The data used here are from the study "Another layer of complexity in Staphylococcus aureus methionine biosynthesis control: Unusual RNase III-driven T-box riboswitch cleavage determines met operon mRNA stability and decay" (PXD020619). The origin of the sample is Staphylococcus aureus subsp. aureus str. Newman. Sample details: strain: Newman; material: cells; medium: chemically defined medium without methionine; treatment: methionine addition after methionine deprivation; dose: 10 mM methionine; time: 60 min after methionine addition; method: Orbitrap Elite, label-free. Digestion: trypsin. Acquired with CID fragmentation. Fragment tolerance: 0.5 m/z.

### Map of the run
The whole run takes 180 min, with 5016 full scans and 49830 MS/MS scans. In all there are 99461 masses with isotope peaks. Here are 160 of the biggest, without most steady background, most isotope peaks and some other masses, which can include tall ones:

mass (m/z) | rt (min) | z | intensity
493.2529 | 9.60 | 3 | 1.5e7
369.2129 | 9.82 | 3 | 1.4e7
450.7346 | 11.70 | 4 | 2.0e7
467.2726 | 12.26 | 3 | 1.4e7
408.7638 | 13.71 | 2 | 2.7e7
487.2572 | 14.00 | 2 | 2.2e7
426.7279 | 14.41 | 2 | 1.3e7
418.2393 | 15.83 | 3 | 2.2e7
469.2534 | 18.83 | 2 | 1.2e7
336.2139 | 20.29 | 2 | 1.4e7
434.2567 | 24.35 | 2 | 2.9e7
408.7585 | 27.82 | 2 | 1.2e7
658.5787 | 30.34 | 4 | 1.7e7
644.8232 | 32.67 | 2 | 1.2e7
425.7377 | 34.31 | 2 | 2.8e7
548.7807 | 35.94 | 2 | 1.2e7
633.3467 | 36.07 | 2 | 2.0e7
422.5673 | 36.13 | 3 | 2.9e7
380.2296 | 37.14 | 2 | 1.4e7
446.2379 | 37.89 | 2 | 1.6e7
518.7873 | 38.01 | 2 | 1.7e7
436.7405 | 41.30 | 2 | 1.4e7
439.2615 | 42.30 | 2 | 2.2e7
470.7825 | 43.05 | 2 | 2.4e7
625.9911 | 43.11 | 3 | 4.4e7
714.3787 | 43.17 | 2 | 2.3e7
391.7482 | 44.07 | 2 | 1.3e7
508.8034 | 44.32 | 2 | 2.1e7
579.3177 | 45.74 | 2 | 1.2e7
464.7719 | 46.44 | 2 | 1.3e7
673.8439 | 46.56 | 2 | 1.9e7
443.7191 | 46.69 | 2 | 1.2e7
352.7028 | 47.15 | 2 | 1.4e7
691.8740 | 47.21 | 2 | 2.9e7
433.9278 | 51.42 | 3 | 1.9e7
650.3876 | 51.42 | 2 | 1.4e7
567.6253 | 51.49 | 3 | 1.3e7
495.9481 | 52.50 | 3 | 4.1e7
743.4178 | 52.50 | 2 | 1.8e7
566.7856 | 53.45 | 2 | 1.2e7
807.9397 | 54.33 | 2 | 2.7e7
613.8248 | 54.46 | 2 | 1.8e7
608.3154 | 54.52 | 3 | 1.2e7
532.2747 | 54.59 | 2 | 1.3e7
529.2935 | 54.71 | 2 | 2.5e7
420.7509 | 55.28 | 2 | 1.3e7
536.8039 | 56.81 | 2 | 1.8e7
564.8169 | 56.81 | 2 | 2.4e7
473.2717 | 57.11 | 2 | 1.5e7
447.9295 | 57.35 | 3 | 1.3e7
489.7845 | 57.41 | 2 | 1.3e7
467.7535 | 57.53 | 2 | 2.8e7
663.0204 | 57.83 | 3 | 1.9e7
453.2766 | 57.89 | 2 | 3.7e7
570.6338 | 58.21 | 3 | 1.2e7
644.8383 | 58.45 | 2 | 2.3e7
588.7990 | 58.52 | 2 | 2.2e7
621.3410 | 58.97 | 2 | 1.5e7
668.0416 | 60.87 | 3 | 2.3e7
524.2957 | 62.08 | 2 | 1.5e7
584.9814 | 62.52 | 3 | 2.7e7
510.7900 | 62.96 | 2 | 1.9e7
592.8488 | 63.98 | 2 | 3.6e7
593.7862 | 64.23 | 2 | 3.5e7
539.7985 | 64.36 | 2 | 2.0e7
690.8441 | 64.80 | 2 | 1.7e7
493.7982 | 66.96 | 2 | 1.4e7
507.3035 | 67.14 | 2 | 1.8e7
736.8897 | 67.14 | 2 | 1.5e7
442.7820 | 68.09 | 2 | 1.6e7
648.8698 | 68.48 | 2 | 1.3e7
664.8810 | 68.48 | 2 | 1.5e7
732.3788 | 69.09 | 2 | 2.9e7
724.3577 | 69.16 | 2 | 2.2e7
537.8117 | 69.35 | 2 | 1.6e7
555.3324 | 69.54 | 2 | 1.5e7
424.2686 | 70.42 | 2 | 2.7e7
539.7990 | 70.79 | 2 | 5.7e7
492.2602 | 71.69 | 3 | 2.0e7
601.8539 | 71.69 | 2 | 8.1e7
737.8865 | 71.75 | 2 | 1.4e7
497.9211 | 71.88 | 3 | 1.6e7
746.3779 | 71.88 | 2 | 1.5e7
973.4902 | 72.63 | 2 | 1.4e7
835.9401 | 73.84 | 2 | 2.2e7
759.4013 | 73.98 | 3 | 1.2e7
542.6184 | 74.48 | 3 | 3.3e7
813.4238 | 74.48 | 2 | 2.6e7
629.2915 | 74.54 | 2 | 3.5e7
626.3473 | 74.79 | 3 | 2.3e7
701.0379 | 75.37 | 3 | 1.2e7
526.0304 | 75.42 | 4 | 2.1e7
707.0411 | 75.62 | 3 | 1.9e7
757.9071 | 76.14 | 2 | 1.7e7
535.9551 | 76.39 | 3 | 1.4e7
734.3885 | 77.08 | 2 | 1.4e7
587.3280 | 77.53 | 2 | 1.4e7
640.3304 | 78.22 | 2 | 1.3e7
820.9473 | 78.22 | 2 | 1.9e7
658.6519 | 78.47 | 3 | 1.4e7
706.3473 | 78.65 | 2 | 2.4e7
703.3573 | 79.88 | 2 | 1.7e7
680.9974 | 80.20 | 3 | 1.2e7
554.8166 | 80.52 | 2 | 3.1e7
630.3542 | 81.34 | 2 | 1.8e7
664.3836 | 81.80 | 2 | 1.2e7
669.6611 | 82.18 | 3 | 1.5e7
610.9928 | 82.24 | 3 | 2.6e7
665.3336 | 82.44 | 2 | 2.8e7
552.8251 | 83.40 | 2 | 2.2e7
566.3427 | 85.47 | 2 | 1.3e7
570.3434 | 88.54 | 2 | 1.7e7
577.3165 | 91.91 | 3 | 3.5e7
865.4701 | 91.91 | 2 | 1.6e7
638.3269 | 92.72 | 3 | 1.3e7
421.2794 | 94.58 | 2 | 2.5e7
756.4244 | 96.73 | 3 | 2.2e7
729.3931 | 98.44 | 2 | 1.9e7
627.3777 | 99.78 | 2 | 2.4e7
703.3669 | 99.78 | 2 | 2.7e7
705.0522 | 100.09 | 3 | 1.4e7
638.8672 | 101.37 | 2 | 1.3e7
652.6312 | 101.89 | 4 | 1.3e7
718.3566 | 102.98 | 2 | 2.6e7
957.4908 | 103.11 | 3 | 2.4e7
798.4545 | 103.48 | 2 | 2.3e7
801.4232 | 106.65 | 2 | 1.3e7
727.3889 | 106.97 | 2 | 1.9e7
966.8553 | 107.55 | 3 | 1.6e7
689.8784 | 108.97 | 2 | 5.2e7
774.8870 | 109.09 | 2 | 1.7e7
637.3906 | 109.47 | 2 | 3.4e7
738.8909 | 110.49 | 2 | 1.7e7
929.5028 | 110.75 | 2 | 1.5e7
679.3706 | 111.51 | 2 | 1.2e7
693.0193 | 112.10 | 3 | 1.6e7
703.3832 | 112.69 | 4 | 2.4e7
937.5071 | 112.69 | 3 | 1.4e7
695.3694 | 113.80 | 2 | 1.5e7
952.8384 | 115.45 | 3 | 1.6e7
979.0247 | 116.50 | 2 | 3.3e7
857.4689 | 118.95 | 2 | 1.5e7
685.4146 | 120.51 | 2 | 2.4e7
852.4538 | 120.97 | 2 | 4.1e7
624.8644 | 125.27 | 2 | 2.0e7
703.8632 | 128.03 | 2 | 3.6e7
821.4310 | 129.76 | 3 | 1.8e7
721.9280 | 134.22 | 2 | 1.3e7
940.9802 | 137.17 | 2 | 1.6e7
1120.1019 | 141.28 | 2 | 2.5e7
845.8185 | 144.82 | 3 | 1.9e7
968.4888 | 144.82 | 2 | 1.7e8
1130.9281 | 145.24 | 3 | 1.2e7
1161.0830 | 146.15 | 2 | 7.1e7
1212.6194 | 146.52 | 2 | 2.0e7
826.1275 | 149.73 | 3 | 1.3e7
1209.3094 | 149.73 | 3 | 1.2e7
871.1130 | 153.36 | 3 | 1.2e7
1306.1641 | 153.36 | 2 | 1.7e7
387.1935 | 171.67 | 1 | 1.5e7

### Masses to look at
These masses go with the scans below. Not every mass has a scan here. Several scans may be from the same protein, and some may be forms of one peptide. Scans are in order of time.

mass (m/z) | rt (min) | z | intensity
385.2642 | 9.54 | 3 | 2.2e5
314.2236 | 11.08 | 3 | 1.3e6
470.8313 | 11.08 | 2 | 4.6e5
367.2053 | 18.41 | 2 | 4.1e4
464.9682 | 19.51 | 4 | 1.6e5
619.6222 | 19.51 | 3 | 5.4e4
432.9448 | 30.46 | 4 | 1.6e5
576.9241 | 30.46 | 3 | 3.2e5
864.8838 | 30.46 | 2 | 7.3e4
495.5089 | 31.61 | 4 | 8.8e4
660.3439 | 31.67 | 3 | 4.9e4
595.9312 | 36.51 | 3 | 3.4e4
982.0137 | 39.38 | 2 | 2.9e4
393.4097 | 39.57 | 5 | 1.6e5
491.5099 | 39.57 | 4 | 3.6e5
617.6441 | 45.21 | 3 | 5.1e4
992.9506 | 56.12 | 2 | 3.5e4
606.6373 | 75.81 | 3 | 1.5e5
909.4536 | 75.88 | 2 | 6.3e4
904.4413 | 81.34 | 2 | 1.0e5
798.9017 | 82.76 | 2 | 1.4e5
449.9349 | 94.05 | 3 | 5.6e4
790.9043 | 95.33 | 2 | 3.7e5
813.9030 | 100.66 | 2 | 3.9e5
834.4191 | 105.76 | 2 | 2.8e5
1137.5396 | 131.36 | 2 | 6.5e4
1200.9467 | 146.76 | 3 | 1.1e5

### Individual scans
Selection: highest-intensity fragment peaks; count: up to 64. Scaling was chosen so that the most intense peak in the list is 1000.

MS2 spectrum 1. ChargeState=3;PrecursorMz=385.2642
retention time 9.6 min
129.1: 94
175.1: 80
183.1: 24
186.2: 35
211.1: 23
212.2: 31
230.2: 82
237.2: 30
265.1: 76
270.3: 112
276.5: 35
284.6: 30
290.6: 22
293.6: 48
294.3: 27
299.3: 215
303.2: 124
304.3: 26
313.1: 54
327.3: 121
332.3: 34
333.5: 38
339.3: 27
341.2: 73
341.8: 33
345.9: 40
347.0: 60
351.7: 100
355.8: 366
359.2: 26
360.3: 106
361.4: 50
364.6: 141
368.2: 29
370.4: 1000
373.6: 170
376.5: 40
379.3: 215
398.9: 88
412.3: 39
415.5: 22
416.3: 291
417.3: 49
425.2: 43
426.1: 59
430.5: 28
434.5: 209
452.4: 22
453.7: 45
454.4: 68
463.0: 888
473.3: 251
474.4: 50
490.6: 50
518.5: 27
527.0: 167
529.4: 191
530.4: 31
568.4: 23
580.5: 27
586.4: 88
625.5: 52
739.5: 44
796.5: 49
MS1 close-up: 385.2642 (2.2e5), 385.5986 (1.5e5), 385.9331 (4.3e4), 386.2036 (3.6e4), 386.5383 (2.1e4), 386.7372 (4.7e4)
First choice: TKK(+57.02)PILLKR
Estimated probability: 50%
Close rivals: TKKPILLK(+57.02)R (confidence 15%)
From: DAHP synthetase-chorismate mutase (NWMN_1630, A0A0H3K927), if the peptide is right
Identified fragments (first sequence): 175.1 y1+, 303.2 y2+, 416.3 y3+, 529.4 y4+, 739.5 y6+, 370.4 y6++, 463.0 y7++, 527.0 y8++, 351.7 y8+++, 230.2 b2+, 327.3 b8+++, 212.2 b2-H2O+, 379.3 p-H2O+++, 530.4 y4+ isotope

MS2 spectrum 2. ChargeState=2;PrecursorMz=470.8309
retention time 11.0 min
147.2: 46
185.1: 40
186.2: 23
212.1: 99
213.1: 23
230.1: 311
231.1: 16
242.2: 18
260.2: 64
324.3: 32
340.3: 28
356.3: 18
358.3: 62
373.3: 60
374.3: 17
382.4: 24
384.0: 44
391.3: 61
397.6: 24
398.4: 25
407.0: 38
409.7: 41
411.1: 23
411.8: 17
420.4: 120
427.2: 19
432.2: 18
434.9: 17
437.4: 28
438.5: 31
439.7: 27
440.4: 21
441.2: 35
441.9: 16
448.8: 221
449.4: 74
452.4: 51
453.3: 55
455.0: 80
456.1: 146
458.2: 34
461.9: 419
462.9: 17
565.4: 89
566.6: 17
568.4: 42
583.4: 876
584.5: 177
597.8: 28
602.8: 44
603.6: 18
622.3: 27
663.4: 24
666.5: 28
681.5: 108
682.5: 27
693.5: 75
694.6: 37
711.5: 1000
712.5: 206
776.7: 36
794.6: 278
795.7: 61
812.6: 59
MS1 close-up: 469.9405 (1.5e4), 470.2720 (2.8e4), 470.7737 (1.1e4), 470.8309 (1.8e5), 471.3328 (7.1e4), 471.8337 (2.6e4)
First choice: TKKPILLK
Estimated probability: 99%
Close rivals: none close
From: DAHP synthetase-chorismate mutase (NWMN_1630, A0A0H3K927)
Identified fragments: 147.2 y1+, 260.2 y2+, 373.3 y3+, 583.4 y5+, 711.5 y6+, 420.4 y7++, 230.1 b2+, 358.3 b3+, 568.4 b5+, 681.5 b6+, 794.6 b7+, 242.2 y2-H2O+, 565.4 y5-H2O+, 693.5 y6-H2O+, 212.1 b2-H2O+, 340.3 b3-H2O+, 437.4 b4-H2O+, 663.4 b6-H2O+, 461.9 p-H2O++, 374.3 y3+ isotope, 566.6 y5-H2O+ isotope, 584.5 y5+ isotope, 682.5 b6+ isotope, 712.5 y6+ isotope, 795.7 b7+ isotope

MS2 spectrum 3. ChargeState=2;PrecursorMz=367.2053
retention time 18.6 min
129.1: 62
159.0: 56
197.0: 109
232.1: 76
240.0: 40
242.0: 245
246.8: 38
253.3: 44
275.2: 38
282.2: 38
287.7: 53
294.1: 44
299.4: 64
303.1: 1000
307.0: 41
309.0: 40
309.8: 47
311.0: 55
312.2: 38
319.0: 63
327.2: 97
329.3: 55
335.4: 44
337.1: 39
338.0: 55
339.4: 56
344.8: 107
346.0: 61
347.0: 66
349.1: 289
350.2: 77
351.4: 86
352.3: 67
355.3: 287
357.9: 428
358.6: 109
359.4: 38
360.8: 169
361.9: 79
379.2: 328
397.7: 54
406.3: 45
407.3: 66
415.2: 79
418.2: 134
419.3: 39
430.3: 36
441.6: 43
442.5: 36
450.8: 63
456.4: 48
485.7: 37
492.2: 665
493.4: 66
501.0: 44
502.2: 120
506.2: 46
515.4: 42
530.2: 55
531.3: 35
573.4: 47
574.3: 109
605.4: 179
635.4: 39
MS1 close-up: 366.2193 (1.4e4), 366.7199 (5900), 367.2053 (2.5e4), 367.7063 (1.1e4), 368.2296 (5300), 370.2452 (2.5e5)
First choice: GALIM(+15.99)GR
Estimated probability: 98%
Close rivals: none close
From: Amidohydrolase family protein (NWMN_2479, A0A0H3KJ04)
Identified fragments: 232.1 y2+, 379.2 y3+, 492.2 y4+, 605.4 y5+, 303.1 y5++, 129.1 b2+, 242.0 b3+, 355.3 b4+, 502.2 b5+, 327.2 a4+, 357.9 p-H2O++, 493.4 y4+ isotope

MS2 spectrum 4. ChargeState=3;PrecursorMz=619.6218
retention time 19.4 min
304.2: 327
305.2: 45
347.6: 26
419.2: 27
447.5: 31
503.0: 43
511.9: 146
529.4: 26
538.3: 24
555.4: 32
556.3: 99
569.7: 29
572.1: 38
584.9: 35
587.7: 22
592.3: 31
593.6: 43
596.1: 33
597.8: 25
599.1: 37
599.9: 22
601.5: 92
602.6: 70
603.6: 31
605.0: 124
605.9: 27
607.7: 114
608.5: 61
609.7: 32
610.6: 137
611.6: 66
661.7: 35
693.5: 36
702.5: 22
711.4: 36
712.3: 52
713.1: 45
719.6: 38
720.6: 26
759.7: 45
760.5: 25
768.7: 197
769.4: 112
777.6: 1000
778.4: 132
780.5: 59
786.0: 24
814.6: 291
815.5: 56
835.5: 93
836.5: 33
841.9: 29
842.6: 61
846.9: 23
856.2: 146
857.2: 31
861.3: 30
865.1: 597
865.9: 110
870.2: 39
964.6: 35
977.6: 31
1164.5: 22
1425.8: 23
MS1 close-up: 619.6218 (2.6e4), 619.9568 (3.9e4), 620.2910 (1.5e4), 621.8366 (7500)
First choice: KTGFTNADELSHHDER
Estimated probability: 99%
Close rivals: none close
From: Amidohydrolase family protein (NWMN_2479, A0A0H3KJ04)
Identified fragments: 304.2 y2+, 419.2 y3+, 556.3 y4+, 693.5 y5+, 780.5 y6+, 511.9 y8++, 605.0 y10++, 712.3 y12++, 786.0 y13++, 814.6 y14++, 865.1 y15++, 835.5 b8+, 964.6 b9+, 777.6 b14++, 841.9 b15++, 538.3 y4-H2O+, 856.2 y15-H2O++, 702.5 b7-H2O+, 768.7 b14-H2O++, 836.5 b8+ isotope

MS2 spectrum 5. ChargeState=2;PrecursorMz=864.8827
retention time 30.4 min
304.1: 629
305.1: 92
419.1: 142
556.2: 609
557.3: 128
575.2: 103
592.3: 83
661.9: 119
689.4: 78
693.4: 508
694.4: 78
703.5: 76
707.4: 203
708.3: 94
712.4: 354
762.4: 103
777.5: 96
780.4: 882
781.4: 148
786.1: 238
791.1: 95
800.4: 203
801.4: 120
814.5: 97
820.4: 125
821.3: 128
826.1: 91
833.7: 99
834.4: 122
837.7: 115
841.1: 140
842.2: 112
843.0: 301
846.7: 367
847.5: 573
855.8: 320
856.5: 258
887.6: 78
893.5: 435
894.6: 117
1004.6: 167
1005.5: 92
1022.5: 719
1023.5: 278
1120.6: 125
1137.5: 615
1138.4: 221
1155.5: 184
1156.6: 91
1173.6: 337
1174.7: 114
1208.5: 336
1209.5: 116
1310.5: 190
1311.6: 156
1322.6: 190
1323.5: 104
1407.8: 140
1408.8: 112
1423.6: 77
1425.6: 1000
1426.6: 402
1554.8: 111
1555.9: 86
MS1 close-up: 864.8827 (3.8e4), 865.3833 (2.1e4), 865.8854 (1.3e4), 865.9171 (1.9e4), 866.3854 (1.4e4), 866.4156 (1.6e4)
Relative to scan 4, the neutral mass is about 128.09 Da lighter. Shared peaks include scan 4's y2+, y4+, y5+, y6+, y12++, y13++ and y14++. Moved by the same mass: that scan's b8+ to 707.4 (b7+ here).
First choice: TGFTNADELSHHDER
Estimated probability: 99%
Close rivals: none close
From: Amidohydrolase family protein (NWMN_2479, A0A0H3KJ04)
Identified fragments: 304.1 y2+, 556.2 y4+, 693.4 y5+, 780.4 y6+, 893.5 y7+, 1022.5 y8+, 1137.5 y9+, 1208.5 y10+, 1322.6 y11+, 661.9 y11++, 1423.6 y12+, 712.4 y12++, 786.1 y13++, 814.5 y14++, 592.3 b6+, 707.4 b7+, 1173.6 b11+, 1310.5 b12+, 1425.6 b13+, 1554.8 b14+, 762.4 y6-H2O+, 1004.6 y8-H2O+, 1120.6 y9-NH3+, 703.5 y12-H2O++, 689.4 b7-H2O+, 1155.5 b11-H2O+, 855.8 p-H2O++, 557.3 y4+ isotope, 694.4 y5+ isotope, 708.3 b7+ isotope, 781.4 y6+ isotope, 894.6 y7+ isotope, 1005.5 y8-H2O+ isotope, 1023.5 y8+ isotope, 1138.4 y9+ isotope, 1156.6 b11-H2O+ isotope, 1174.7 b11+ isotope, 1209.5 y10+ isotope, 1311.6 b12+ isotope, 1323.5 y11+ isotope, 1426.6 b13+ isotope, 1555.9 b14+ isotope

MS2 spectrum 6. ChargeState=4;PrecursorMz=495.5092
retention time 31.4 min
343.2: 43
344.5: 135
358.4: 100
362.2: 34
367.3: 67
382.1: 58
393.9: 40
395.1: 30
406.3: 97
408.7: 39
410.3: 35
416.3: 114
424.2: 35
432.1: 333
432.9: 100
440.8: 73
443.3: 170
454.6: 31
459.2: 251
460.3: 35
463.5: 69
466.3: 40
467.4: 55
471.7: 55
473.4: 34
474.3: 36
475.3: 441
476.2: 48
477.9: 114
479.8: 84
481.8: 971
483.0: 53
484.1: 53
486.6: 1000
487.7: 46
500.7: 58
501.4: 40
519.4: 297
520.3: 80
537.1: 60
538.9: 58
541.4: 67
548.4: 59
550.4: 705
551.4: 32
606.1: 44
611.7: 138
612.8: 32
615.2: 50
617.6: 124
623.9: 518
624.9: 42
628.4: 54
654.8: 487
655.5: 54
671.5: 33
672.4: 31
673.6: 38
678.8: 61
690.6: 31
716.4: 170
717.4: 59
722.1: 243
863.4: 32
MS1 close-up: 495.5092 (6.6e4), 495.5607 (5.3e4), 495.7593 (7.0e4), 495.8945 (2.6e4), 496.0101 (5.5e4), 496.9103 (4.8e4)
First choice: QGTHLPVM(+15.99)VDVTHSTGRK
Estimated probability: 99%
Close rivals: none close
From: DAHP synthetase-chorismate mutase (NWMN_1630, A0A0H3K927)
Identified fragments: 548.4 y5+, 550.4 y10++, 623.9 y11++, 416.3 y11+++, 722.1 y13++, 424.2 b4+, 406.3 b4-H2O+, 443.3 y4-H2O+ or y8++, 519.4 y14+++ or b5-H2O+, 611.7 b17+++ or y17-H2O+++, 716.4 b13++ or b7-NH3+

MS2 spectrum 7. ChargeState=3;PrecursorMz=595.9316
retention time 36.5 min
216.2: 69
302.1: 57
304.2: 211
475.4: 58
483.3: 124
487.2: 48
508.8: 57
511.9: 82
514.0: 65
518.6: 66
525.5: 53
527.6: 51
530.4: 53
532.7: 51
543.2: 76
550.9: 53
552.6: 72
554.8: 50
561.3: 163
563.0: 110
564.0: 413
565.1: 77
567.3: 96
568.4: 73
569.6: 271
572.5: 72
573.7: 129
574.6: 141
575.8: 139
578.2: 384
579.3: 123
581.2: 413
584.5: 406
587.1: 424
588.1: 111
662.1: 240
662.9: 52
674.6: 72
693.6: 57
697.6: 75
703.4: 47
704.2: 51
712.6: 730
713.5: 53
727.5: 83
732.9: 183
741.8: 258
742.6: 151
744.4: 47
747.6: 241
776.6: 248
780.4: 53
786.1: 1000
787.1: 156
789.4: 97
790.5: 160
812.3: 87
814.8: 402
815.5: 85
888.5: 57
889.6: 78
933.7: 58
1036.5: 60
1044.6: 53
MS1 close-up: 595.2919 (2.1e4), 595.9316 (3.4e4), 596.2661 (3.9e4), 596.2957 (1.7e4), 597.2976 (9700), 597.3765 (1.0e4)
Relative to scan 5, this peptide measures about 57.02 Da heavier. Recurring here: that scan's y2+, y6+, y11++, y12++, y13++ and y14++.
First choice: (+57.02)-TGFTNADELSHHDER
Estimated probability: 70%
Close rivals: none close
From: Amidohydrolase family protein (NWMN_2479, A0A0H3KJ04), if the peptide is right
Identified fragments: 304.2 y2+, 780.4 y6+, 511.9 y8++, 569.6 y9++, 662.1 y11++, 712.6 y12++, 786.1 y13++, 814.8 y14++, 216.2 b2+, 578.2 b5+, 741.8 b13++, 732.9 b13-H2O++, 579.3 b5+ isotope

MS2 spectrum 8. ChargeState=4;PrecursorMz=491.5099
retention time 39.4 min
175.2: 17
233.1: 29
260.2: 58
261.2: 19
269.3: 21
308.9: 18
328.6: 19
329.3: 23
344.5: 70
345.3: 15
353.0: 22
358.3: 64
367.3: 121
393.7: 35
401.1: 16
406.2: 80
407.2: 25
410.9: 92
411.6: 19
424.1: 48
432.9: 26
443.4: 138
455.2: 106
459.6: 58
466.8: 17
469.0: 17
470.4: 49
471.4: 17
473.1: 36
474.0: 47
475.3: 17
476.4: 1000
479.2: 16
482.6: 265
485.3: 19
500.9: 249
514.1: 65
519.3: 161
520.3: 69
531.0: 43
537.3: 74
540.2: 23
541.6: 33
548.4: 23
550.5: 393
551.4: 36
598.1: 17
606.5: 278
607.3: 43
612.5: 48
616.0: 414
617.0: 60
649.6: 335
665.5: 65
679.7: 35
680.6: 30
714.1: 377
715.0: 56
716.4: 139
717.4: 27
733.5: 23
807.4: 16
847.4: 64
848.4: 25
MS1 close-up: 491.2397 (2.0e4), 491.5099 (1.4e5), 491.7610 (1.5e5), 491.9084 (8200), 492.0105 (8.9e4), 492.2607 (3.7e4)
Relative to scan 6, the neutral mass is about 16.00 Da lighter. Shared peaks include that scan's b4+, y5+ and y10++. Moved by the same mass, divided by the ion's charge: that scan's y11++ to 616.0, y11+++ to 410.9, y13++ to 714.1.
First choice: QGTHLPVMVDVTHSTGRK
Estimated probability: 99%
Close rivals: none close
From: DAHP synthetase-chorismate mutase (NWMN_1630, A0A0H3K927)
Identified fragments: 548.4 y5+, 500.9 y9++, 550.5 y10++, 616.0 y11++, 410.9 y11+++, 665.5 y12++, 714.1 y13++, 476.4 y13+++, 424.1 b4+, 537.3 b5+, 733.5 b7+, 482.6 b9++, 406.2 b4-H2O+, 519.3 b5-H2O+, 716.4 b7-NH3+, 367.3 b7++ or y10+++, 443.4 y8++ or y4-H2O+, 717.4 b7-NH3+ isotope

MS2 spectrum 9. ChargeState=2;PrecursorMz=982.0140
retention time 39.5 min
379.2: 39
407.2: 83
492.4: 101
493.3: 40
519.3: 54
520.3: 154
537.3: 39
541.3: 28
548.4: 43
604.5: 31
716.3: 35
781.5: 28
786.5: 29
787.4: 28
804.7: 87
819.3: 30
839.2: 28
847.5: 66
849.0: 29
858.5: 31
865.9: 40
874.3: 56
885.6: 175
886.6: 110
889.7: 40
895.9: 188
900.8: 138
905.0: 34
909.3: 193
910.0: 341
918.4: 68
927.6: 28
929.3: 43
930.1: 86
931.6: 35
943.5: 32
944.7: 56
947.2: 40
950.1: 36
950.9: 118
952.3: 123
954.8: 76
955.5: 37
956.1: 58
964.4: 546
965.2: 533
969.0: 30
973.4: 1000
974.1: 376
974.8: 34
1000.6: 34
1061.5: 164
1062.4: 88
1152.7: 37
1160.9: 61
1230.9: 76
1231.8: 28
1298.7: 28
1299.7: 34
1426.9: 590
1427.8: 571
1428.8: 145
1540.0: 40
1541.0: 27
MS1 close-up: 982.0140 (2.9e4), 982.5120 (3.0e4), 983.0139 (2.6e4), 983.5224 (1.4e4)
First choice: QGTHLPVMVDVTHSTGRK
Estimated probability: 99%
Close rivals: none close
From: DAHP synthetase-chorismate mutase (NWMN_1630, A0A0H3K927)
Identified fragments: 548.4 y5+, 786.5 y7+, 885.6 y8+, 1000.6 y9+, 1426.9 y13+, 1540.0 y14+, 839.2 y15++, 889.7 y16++, 537.3 b5+, 407.2 b4-NH3+, 519.3 b5-H2O+, 520.3 b5-NH3+, 716.3 b7-NH3+, 847.5 b8-NH3+, 1061.5 b10-NH3+, 909.3 b17++ or y17-H2O++, 973.4 p-H2O++, 886.6 y8+ isotope, 1062.4 b10-NH3+ isotope, 1427.8 y13+ isotope, 1541.0 y14+ isotope

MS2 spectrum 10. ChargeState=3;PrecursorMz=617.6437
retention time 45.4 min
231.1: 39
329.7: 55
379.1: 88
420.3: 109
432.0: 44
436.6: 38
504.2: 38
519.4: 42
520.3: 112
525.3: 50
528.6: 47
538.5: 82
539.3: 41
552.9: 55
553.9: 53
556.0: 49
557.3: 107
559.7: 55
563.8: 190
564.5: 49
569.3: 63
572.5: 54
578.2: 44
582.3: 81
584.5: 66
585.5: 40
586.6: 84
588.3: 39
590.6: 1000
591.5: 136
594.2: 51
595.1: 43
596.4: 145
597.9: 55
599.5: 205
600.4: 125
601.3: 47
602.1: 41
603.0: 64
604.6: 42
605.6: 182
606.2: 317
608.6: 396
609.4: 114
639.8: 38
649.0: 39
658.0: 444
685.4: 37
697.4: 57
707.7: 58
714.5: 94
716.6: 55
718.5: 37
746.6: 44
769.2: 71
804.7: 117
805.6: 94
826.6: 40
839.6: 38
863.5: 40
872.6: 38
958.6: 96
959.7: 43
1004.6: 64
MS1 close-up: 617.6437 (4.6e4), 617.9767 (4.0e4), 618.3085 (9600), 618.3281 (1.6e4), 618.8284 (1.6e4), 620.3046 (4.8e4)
First choice: QGTHLPVM(+15.99)VDVTHSTGR
Estimated probability: 99%
Close rivals: none close
From: DAHP synthetase-chorismate mutase (NWMN_1630, A0A0H3K927)
Identified fragments: 420.3 y4+, 557.3 y5+, 379.1 y7++, 658.0 y12++, 714.5 y13++, 519.4 b5-H2O+, 520.3 b5-NH3+

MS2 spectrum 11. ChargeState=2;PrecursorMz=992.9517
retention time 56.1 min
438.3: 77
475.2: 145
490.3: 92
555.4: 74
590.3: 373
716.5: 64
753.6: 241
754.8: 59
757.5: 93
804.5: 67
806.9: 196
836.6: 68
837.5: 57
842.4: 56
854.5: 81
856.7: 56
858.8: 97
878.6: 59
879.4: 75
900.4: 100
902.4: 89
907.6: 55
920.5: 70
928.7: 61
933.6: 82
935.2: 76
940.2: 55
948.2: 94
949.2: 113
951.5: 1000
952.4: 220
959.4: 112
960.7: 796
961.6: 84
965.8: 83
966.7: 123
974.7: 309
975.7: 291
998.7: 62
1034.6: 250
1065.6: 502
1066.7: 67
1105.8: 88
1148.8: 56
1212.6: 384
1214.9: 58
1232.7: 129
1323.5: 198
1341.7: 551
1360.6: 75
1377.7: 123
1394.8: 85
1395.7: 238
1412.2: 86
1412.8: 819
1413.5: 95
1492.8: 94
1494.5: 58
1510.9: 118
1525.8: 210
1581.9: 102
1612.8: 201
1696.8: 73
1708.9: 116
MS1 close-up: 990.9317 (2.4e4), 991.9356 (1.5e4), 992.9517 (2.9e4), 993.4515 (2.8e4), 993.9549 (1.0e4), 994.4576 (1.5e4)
First choice: VSSVSIAEM(+15.99)NPTYDADNR
Estimated probability: 99%
Close rivals: none close
From: Formimidoylglutamase (hutG, A6QJH5)
Identified fragments: 475.2 y4+, 590.3 y5+, 753.6 y6+, 854.5 y7+, 951.5 y8+, 1065.6 y9+, 1212.6 y10+, 1341.7 y11+, 1412.8 y12+, 1525.8 y13+, 1612.8 y14+, 806.9 y14++, 856.7 y15++, 920.5 b9+, 1034.6 b10+, 1232.7 b12+, 1510.9 b14+, 1581.9 b15+, 1696.8 b16+, 836.6 y7-H2O+, 1323.5 y11-H2O+, 1394.8 y12-H2O+, 555.4 b6-H2O+, 1377.7 b13-H2O+, 1492.8 b14-H2O+, 1395.7 b13+ or y12-NH3+, 754.8 y6+ isotope, 952.4 y8+ isotope, 1066.7 y9+ isotope

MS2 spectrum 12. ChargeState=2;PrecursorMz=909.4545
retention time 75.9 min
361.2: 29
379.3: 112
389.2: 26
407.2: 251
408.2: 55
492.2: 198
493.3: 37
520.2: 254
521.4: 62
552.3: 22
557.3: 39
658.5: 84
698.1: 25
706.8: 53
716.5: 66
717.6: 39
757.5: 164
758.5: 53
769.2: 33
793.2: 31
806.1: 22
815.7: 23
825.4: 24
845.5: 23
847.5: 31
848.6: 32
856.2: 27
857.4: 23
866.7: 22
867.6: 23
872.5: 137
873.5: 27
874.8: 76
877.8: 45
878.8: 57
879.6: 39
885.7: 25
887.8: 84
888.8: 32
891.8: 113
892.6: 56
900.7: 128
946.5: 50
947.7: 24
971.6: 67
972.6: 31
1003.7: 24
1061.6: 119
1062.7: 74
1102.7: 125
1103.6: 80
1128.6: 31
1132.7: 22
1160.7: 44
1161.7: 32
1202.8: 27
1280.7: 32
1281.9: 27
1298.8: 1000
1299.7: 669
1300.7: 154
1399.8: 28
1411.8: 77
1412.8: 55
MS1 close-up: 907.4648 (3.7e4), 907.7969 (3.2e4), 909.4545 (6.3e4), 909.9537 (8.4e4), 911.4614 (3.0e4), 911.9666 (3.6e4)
First choice: (-17.03)-QGTHLPVMVDVTHSTGR
Estimated probability: 99%
Close rivals: none close
From: DAHP synthetase-chorismate mutase (NWMN_1630, A0A0H3K927)
Identified fragments: 557.3 y5+, 658.5 y6+, 757.5 y7+, 872.5 y8+, 971.6 y9+, 1102.7 y10+, 1298.8 y12+, 1411.8 y13+, 407.2 b4+, 520.2 b5+, 716.5 b7+, 847.5 b8+, 946.5 b9+, 1061.6 b10+, 1160.7 b11+, 1280.7 y12-H2O+, 389.2 b4-H2O+, 379.3 a4+, 492.2 a5+, 1132.7 a11+, 900.7 p-H2O++, 408.2 b4+ isotope, 521.4 b5+ isotope, 717.6 b7+ isotope, 758.5 y7+ isotope, 873.5 y8+ isotope, 947.7 b9+ isotope, 972.6 y9+ isotope, 1062.7 b10+ isotope, 1103.6 y10+ isotope, 1161.7 b11+ isotope, 1281.9 y12-H2O+ isotope, 1299.7 y12+ isotope, 1412.8 y13+ isotope

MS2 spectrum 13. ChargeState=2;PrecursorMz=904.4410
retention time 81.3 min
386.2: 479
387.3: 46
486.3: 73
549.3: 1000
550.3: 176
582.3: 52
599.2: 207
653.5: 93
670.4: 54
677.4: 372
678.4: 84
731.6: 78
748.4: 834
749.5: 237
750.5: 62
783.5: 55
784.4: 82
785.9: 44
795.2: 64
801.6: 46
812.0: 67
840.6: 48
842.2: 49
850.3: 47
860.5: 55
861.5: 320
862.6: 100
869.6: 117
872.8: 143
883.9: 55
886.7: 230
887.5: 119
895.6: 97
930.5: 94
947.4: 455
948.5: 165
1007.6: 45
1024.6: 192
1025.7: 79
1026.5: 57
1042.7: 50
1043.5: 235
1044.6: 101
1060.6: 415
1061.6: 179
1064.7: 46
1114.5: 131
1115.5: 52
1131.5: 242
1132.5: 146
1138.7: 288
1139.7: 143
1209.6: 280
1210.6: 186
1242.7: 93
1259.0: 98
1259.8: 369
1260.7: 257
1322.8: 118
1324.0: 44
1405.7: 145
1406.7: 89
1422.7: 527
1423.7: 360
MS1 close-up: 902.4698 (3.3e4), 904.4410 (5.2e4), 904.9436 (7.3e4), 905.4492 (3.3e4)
First choice: (+57.02)-ANDQLANYIAQYPNR
Estimated probability: 75%
Close rivals: AND(+57.02)QLANYIAQYPNR (confidence 5%)
From: Amidohydrolase family protein (NWMN_2479, A0A0H3KJ04), if the peptide is right
Identified fragments (first sequence): 386.2 y3+, 549.3 y4+, 677.4 y5+, 748.4 y6+, 861.5 y7+, 1024.6 y8+, 1138.7 y9+, 1209.6 y10+, 1322.8 y11+, 783.5 y13++, 840.6 y14++, 486.3 b4+, 599.2 b5+, 670.4 b6+, 784.4 b7+, 947.4 b8+, 1060.6 b9+, 1131.5 b10+, 1259.8 b11+, 1422.7 b12+, 1007.6 y8-NH3+, 582.3 b5-NH3+, 1043.5 b9-NH3+, 1114.5 b10-NH3+, 1405.7 b12-NH3+, 895.6 p-H2O++, 387.3 y3+ isotope, 550.3 y4+ isotope, 678.4 y5+ isotope, 749.5 y6+ isotope, 862.6 y7+ isotope, 948.5 b8+ isotope, 1025.7 y8+ isotope, 1044.6 b9-NH3+ isotope, 1061.6 b9+ isotope, 1115.5 b10-NH3+ isotope, 1132.5 b10+ isotope, 1139.7 y9+ isotope, 1210.6 y10+ isotope, 1260.7 b11+ isotope, 1324.0 y11+ isotope, 1406.7 b12-NH3+ isotope, 1423.7 b12+ isotope

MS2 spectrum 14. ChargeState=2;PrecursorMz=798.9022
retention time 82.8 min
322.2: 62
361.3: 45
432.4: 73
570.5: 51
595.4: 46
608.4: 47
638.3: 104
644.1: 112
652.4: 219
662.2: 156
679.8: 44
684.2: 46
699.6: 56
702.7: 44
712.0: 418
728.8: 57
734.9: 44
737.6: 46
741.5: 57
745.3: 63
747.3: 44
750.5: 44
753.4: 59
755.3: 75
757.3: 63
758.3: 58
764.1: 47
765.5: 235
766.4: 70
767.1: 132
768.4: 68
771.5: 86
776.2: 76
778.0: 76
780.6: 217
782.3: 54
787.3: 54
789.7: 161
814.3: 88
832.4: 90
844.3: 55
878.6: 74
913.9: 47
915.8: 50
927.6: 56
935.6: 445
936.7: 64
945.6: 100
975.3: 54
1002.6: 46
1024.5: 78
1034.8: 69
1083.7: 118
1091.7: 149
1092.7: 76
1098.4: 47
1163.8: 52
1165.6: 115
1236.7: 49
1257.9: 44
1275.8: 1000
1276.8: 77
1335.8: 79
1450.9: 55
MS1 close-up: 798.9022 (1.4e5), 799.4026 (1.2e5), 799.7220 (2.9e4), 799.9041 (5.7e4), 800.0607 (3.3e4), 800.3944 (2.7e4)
First choice: SSM(+15.99)PSGVGILGYAVDK
Estimated probability: 99%
Close rivals: none close
From: Formimidoylglutamase (hutG, A6QJH5)
Identified fragments: 361.3 y3+, 432.4 y4+, 595.4 y5+, 652.4 y6+, 765.5 y7+, 878.6 y8+, 935.6 y9+, 1034.8 y10+, 1091.7 y11+, 1275.8 y13+, 638.3 y13++, 712.0 y14++, 322.2 b3+, 662.2 b7+, 832.4 b9+, 945.6 b10+, 1002.6 b11+, 1165.6 b12+, 1236.7 b13+, 1335.8 b14+, 1450.9 b15+, 1257.9 y13-H2O+, 814.3 b9-H2O+, 927.6 b10-H2O+, 789.7 p-H2O++, 766.4 y7+ isotope, 936.7 y9+ isotope, 1092.7 y11+ isotope, 1276.8 y13+ isotope

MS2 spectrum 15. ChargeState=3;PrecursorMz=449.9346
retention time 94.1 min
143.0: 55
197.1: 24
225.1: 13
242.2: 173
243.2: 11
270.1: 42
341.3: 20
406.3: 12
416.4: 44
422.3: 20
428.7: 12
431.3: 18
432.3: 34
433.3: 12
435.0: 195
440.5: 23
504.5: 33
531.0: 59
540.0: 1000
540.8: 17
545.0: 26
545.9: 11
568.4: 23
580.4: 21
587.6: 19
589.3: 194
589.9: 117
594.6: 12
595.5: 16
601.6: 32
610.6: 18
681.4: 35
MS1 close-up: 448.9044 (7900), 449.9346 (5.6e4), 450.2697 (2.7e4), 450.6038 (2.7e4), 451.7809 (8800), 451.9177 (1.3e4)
First choice: (+57.02)-LVANLVHHFLK
Estimated probability: 85%
Close rivals: none close
From: Formimidoylglutamase (hutG, A6QJH5)
Identified fragments: 681.4 y5+, 504.5 y8++, 540.0 y9++, 589.3 y10++, 270.1 b2+, 568.4 b5+, 545.0 b9++, 601.6 b10++, 143.0 a1+, 242.2 a2+ or y2-H2O+

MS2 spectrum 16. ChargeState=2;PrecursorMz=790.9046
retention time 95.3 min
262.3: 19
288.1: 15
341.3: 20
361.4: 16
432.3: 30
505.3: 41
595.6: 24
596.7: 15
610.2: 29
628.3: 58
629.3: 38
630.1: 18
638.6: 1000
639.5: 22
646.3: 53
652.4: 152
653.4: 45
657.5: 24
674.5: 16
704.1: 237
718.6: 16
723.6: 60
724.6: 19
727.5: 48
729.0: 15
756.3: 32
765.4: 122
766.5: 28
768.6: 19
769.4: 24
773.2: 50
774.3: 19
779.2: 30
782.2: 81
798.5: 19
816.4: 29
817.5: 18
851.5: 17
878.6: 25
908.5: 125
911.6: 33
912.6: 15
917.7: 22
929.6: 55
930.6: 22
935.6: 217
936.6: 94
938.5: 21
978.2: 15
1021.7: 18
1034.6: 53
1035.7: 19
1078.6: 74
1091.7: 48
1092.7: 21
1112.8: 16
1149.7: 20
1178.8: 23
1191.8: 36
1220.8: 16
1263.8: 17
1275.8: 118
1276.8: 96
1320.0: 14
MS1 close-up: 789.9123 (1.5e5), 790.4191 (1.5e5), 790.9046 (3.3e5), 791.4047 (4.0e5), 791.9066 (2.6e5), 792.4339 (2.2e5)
Compared with scan 14, the neutral mass is about 16.00 Da lighter. Shared peaks include that scan's y6+, y7+, y8+, y9+, y10+, y11+, y13+ and y13++. Shifted by that mass, divided by the ion's charge: that scan's b7+ to 646.3, b9+ to 816.4, b10+ to 929.6, b12+ to 1149.7, y14++ to 704.1.
First choice: SSMPSGVGILGYAVDK
Estimated probability: 99%
Close rivals: none close
From: Formimidoylglutamase (hutG, A6QJH5)
Identified fragments: 432.3 y4+, 652.4 y6+, 765.4 y7+, 878.6 y8+, 935.6 y9+, 1034.6 y10+, 1091.7 y11+, 1178.8 y12+, 1275.8 y13+, 638.6 y13++, 704.1 y14++, 646.3 b7+, 816.4 b9+, 929.6 b10+, 1149.7 b12+, 917.7 y9-H2O+, 628.3 b7-H2O+, 798.5 b9-H2O+, 911.6 b10-H2O+, 782.2 p-H2O++, 653.4 y6+ isotope, 766.5 y7+ isotope, 817.5 b9+ isotope, 912.6 b10-H2O+ isotope, 930.6 b10+ isotope, 936.6 y9+ isotope, 1035.7 y10+ isotope, 1092.7 y11+ isotope, 1276.8 y13+ isotope

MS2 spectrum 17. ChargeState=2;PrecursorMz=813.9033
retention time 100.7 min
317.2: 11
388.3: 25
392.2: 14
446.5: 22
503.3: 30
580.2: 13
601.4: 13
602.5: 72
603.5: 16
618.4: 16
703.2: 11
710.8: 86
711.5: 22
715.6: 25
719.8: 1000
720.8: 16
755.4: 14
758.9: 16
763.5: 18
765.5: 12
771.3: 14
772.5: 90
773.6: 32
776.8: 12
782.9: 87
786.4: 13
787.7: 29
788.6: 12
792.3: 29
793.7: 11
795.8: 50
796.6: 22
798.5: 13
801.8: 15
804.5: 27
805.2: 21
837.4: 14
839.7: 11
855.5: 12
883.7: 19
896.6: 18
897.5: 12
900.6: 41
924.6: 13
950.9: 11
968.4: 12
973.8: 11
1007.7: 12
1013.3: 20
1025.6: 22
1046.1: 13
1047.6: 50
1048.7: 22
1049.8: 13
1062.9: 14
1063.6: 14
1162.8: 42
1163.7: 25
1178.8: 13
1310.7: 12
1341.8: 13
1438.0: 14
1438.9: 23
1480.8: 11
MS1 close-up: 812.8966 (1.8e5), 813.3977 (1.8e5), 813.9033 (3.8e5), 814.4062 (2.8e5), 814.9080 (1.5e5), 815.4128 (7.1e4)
First choice: TSP(+15.99)YDFQGLGVEGLK
Estimated probability: 70%
Close rivals: none close
From: DAHP synthetase-chorismate mutase (NWMN_1630, A0A0H3K927), if the peptide is right
Identified fragments: 446.5 y4+, 602.5 y6+, 715.6 y7+, 772.5 y8+, 900.6 y9+, 1047.6 y10+, 1162.8 y11+, 1438.9 y13+, 719.8 y13++, 1025.6 b9+, 710.8 y13-H2O++, 805.2 p-H2O++, 603.5 y6+ isotope, 773.6 y8+ isotope, 1048.7 y10+ isotope

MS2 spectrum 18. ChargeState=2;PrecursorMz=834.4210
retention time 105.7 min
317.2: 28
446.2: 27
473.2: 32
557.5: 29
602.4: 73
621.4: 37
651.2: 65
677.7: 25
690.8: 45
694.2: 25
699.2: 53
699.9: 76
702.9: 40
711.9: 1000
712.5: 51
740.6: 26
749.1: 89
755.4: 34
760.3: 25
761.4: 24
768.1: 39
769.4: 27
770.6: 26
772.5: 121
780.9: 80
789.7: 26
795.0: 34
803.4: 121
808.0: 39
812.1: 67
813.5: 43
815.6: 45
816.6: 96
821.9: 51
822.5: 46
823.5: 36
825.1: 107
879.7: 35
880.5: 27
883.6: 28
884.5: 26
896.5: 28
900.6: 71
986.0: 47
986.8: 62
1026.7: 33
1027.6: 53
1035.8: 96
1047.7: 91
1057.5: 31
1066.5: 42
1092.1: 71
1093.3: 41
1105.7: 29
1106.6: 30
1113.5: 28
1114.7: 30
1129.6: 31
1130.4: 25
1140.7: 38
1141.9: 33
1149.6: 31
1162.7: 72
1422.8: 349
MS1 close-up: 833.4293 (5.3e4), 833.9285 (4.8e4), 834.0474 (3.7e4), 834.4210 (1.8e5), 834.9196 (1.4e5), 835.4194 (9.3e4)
First choice: (+57.02)-TSPYDFQGLGVEGLK
Estimated probability: 70%
Close rivals: none close
From: DAHP synthetase-chorismate mutase (NWMN_1630, A0A0H3K927), if the peptide is right
Identified fragments: 317.2 y3+, 446.2 y4+, 602.4 y6+, 772.5 y8+, 900.6 y9+, 1047.7 y10+, 1162.7 y11+, 1422.8 y13+, 711.9 y13++, 621.4 b5+, 896.5 b7+, 1066.5 b9+, 883.6 y9-NH3+, 1106.6 b10-NH3+, 825.1 p-H2O++

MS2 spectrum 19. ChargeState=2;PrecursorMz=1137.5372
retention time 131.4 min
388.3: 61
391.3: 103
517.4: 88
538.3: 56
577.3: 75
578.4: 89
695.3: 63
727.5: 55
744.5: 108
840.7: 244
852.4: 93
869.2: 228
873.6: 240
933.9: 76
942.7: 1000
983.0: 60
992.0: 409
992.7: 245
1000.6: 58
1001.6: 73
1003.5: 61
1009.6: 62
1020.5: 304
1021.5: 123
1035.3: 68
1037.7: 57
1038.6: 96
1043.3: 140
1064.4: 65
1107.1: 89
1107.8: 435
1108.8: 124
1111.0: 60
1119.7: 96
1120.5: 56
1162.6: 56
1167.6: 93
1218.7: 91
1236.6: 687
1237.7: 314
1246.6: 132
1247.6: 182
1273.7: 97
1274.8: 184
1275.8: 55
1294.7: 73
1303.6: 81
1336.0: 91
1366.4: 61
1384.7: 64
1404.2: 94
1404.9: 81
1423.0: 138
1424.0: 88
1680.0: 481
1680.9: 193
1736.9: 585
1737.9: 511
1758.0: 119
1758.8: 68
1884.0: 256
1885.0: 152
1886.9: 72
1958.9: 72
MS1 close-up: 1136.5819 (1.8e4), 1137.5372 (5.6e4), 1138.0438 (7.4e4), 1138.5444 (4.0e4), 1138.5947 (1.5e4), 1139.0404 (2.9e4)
First choice: (+57.02)-SFVFGPC(+57.02)SVESFEQVEAVAK
Estimated probability: 45%
Close rivals: none close
From: DAHP synthetase-chorismate mutase (NWMN_1630, A0A0H3K927), if the peptide is right
Identified fragments: 388.3 y4+, 517.4 y5+, 744.5 y7+, 873.6 y8+, 1107.8 y10+, 1236.6 y11+, 1336.0 y12+, 1423.0 y13+, 1680.0 y15+, 840.7 y15++, 1736.9 y16+, 869.2 y16++, 1884.0 y17+, 942.7 y17++, 992.0 y18++, 391.3 b3+, 538.3 b4+, 852.4 b7+, 1038.6 b9+, 1167.6 b10+, 1758.0 b15+, 1886.9 b16+, 727.5 y7-NH3+, 1003.5 y9-NH3+, 1218.7 y11-H2O+, 983.0 y18-H2O++, 577.3 b5-H2O+, 578.4 b5-NH3+, 1384.7 b12-NH3+, 1020.5 y9+ or b9-H2O+, 1108.8 y10+ isotope, 1237.7 y11+ isotope, 1424.0 y13+ isotope, 1680.9 y15+ isotope, 1737.9 y16+ isotope, 1885.0 y17+ isotope

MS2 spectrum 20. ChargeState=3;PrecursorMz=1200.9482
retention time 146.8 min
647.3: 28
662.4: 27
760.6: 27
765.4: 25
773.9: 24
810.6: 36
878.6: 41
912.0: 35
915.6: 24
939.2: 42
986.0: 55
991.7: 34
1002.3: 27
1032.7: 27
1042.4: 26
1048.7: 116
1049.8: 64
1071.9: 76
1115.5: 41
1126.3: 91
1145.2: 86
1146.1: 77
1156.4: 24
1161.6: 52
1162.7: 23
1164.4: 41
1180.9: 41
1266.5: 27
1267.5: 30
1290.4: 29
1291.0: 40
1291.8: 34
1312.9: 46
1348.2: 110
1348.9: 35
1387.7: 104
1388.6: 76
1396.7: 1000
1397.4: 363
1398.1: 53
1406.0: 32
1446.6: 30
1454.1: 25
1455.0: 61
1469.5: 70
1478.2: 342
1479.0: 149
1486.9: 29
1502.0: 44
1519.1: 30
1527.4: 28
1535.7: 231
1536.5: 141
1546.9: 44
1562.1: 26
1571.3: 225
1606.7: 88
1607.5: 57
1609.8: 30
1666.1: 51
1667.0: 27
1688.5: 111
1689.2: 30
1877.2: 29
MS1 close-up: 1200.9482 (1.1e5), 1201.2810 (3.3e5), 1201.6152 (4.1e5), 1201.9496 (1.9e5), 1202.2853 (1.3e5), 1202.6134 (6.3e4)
First choice: ILYAADYPYIEPEKLGVFLDELGLTDEEKEK
Estimated probability: 99%
Close rivals: none close
From: Amidohydrolase family protein (NWMN_2479, A0A0H3KJ04)
Identified fragments: 662.4 y5+, 878.6 y7+, 991.7 y8+, 1048.7 y9+, 1161.6 y10+, 1519.1 y13+, 1145.2 y20++, 1266.5 y22++, 1396.7 y24++, 1478.2 y25++, 1535.7 y26++, 1606.7 y28++, 647.3 b6+, 810.6 b7+, 1312.9 b11+, 1156.4 b20++, 1049.8 y9+ isotope, 1162.7 y10+ isotope

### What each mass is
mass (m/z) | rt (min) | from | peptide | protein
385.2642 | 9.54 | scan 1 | TKK(+57.02)PILLKR (uncertain) | DAHP synthetase-chorismate mutase (A0A0H3K927), if the peptide is right
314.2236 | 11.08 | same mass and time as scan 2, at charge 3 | TKKPILLK | DAHP synthetase-chorismate mutase (A0A0H3K927)
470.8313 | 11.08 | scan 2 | TKKPILLK | DAHP synthetase-chorismate mutase (A0A0H3K927)
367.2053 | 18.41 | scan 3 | GALIM(+15.99)GR | Amidohydrolase family protein (A0A0H3KJ04)
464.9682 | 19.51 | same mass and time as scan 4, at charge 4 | KTGFTNADELSHHDER | Amidohydrolase family protein (A0A0H3KJ04)
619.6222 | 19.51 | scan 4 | KTGFTNADELSHHDER | Amidohydrolase family protein (A0A0H3KJ04)
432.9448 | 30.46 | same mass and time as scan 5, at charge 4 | TGFTNADELSHHDER | Amidohydrolase family protein (A0A0H3KJ04)
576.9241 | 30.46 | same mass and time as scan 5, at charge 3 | TGFTNADELSHHDER | Amidohydrolase family protein (A0A0H3KJ04)
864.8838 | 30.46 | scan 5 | TGFTNADELSHHDER | Amidohydrolase family protein (A0A0H3KJ04)
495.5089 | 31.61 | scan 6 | QGTHLPVM(+15.99)VDVTHSTGRK | DAHP synthetase-chorismate mutase (A0A0H3K927)
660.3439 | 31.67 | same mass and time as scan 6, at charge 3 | QGTHLPVM(+15.99)VDVTHSTGRK | DAHP synthetase-chorismate mutase (A0A0H3K927)
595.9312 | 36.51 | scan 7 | (+57.02)-TGFTNADELSHHDER (uncertain) | Amidohydrolase family protein (A0A0H3KJ04), if the peptide is right
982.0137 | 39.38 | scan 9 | QGTHLPVMVDVTHSTGRK | DAHP synthetase-chorismate mutase (A0A0H3K927)
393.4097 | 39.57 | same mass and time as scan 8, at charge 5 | QGTHLPVMVDVTHSTGRK | DAHP synthetase-chorismate mutase (A0A0H3K927)
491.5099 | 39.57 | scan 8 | QGTHLPVMVDVTHSTGRK | DAHP synthetase-chorismate mutase (A0A0H3K927)
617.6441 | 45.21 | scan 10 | QGTHLPVM(+15.99)VDVTHSTGR | DAHP synthetase-chorismate mutase (A0A0H3K927)
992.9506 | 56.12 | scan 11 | VSSVSIAEM(+15.99)NPTYDADNR | hutG
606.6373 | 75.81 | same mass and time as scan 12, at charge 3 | (-17.03)-QGTHLPVMVDVTHSTGR | DAHP synthetase-chorismate mutase (A0A0H3K927)
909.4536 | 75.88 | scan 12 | (-17.03)-QGTHLPVMVDVTHSTGR | DAHP synthetase-chorismate mutase (A0A0H3K927)
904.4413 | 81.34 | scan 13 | (+57.02)-ANDQLANYIAQYPNR (uncertain) | Amidohydrolase family protein (A0A0H3KJ04), if the peptide is right
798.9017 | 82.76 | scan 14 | SSM(+15.99)PSGVGILGYAVDK | hutG
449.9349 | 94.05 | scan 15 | (+57.02)-LVANLVHHFLK | hutG
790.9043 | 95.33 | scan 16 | SSMPSGVGILGYAVDK | hutG
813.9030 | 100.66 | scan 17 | TSP(+15.99)YDFQGLGVEGLK (uncertain) | DAHP synthetase-chorismate mutase (A0A0H3K927), if the peptide is right
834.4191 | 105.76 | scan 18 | (+57.02)-TSPYDFQGLGVEGLK (uncertain) | DAHP synthetase-chorismate mutase (A0A0H3K927), if the peptide is right
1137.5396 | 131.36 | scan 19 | (+57.02)-SFVFGPC(+57.02)SVESFEQVEAVAK (only a guess) | DAHP synthetase-chorismate mutase (A0A0H3K927), if the peptide is right
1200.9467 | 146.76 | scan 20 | ILYAADYPYIEPEKLGVFLDELGLTDEEKEK | Amidohydrolase family protein (A0A0H3KJ04)

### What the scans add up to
- Scans 2, 6, 8, 9, 10 and 12: 3 peptides of DAHP synthetase-chorismate mutase (NWMN_1630, A0A0H3K927). These scans cover residues 224-231 and 284-301 of its 363 residues. Scans 1, 17, 18 and 19 may belong here too.
- Scans 3, 4, 5 and 20: 4 peptides of Amidohydrolase family protein (NWMN_2479, A0A0H3KJ04). These scans cover residues 42-57, 137-143 and 290-320 of its 336 residues. Scans 7 and 13 may belong here too.
- Scans 11, 14, 15 and 16: 3 peptides of Formimidoylglutamase (hutG, A6QJH5). These scans cover residues 40-55, 280-297 and 301-311 of its 311 residues.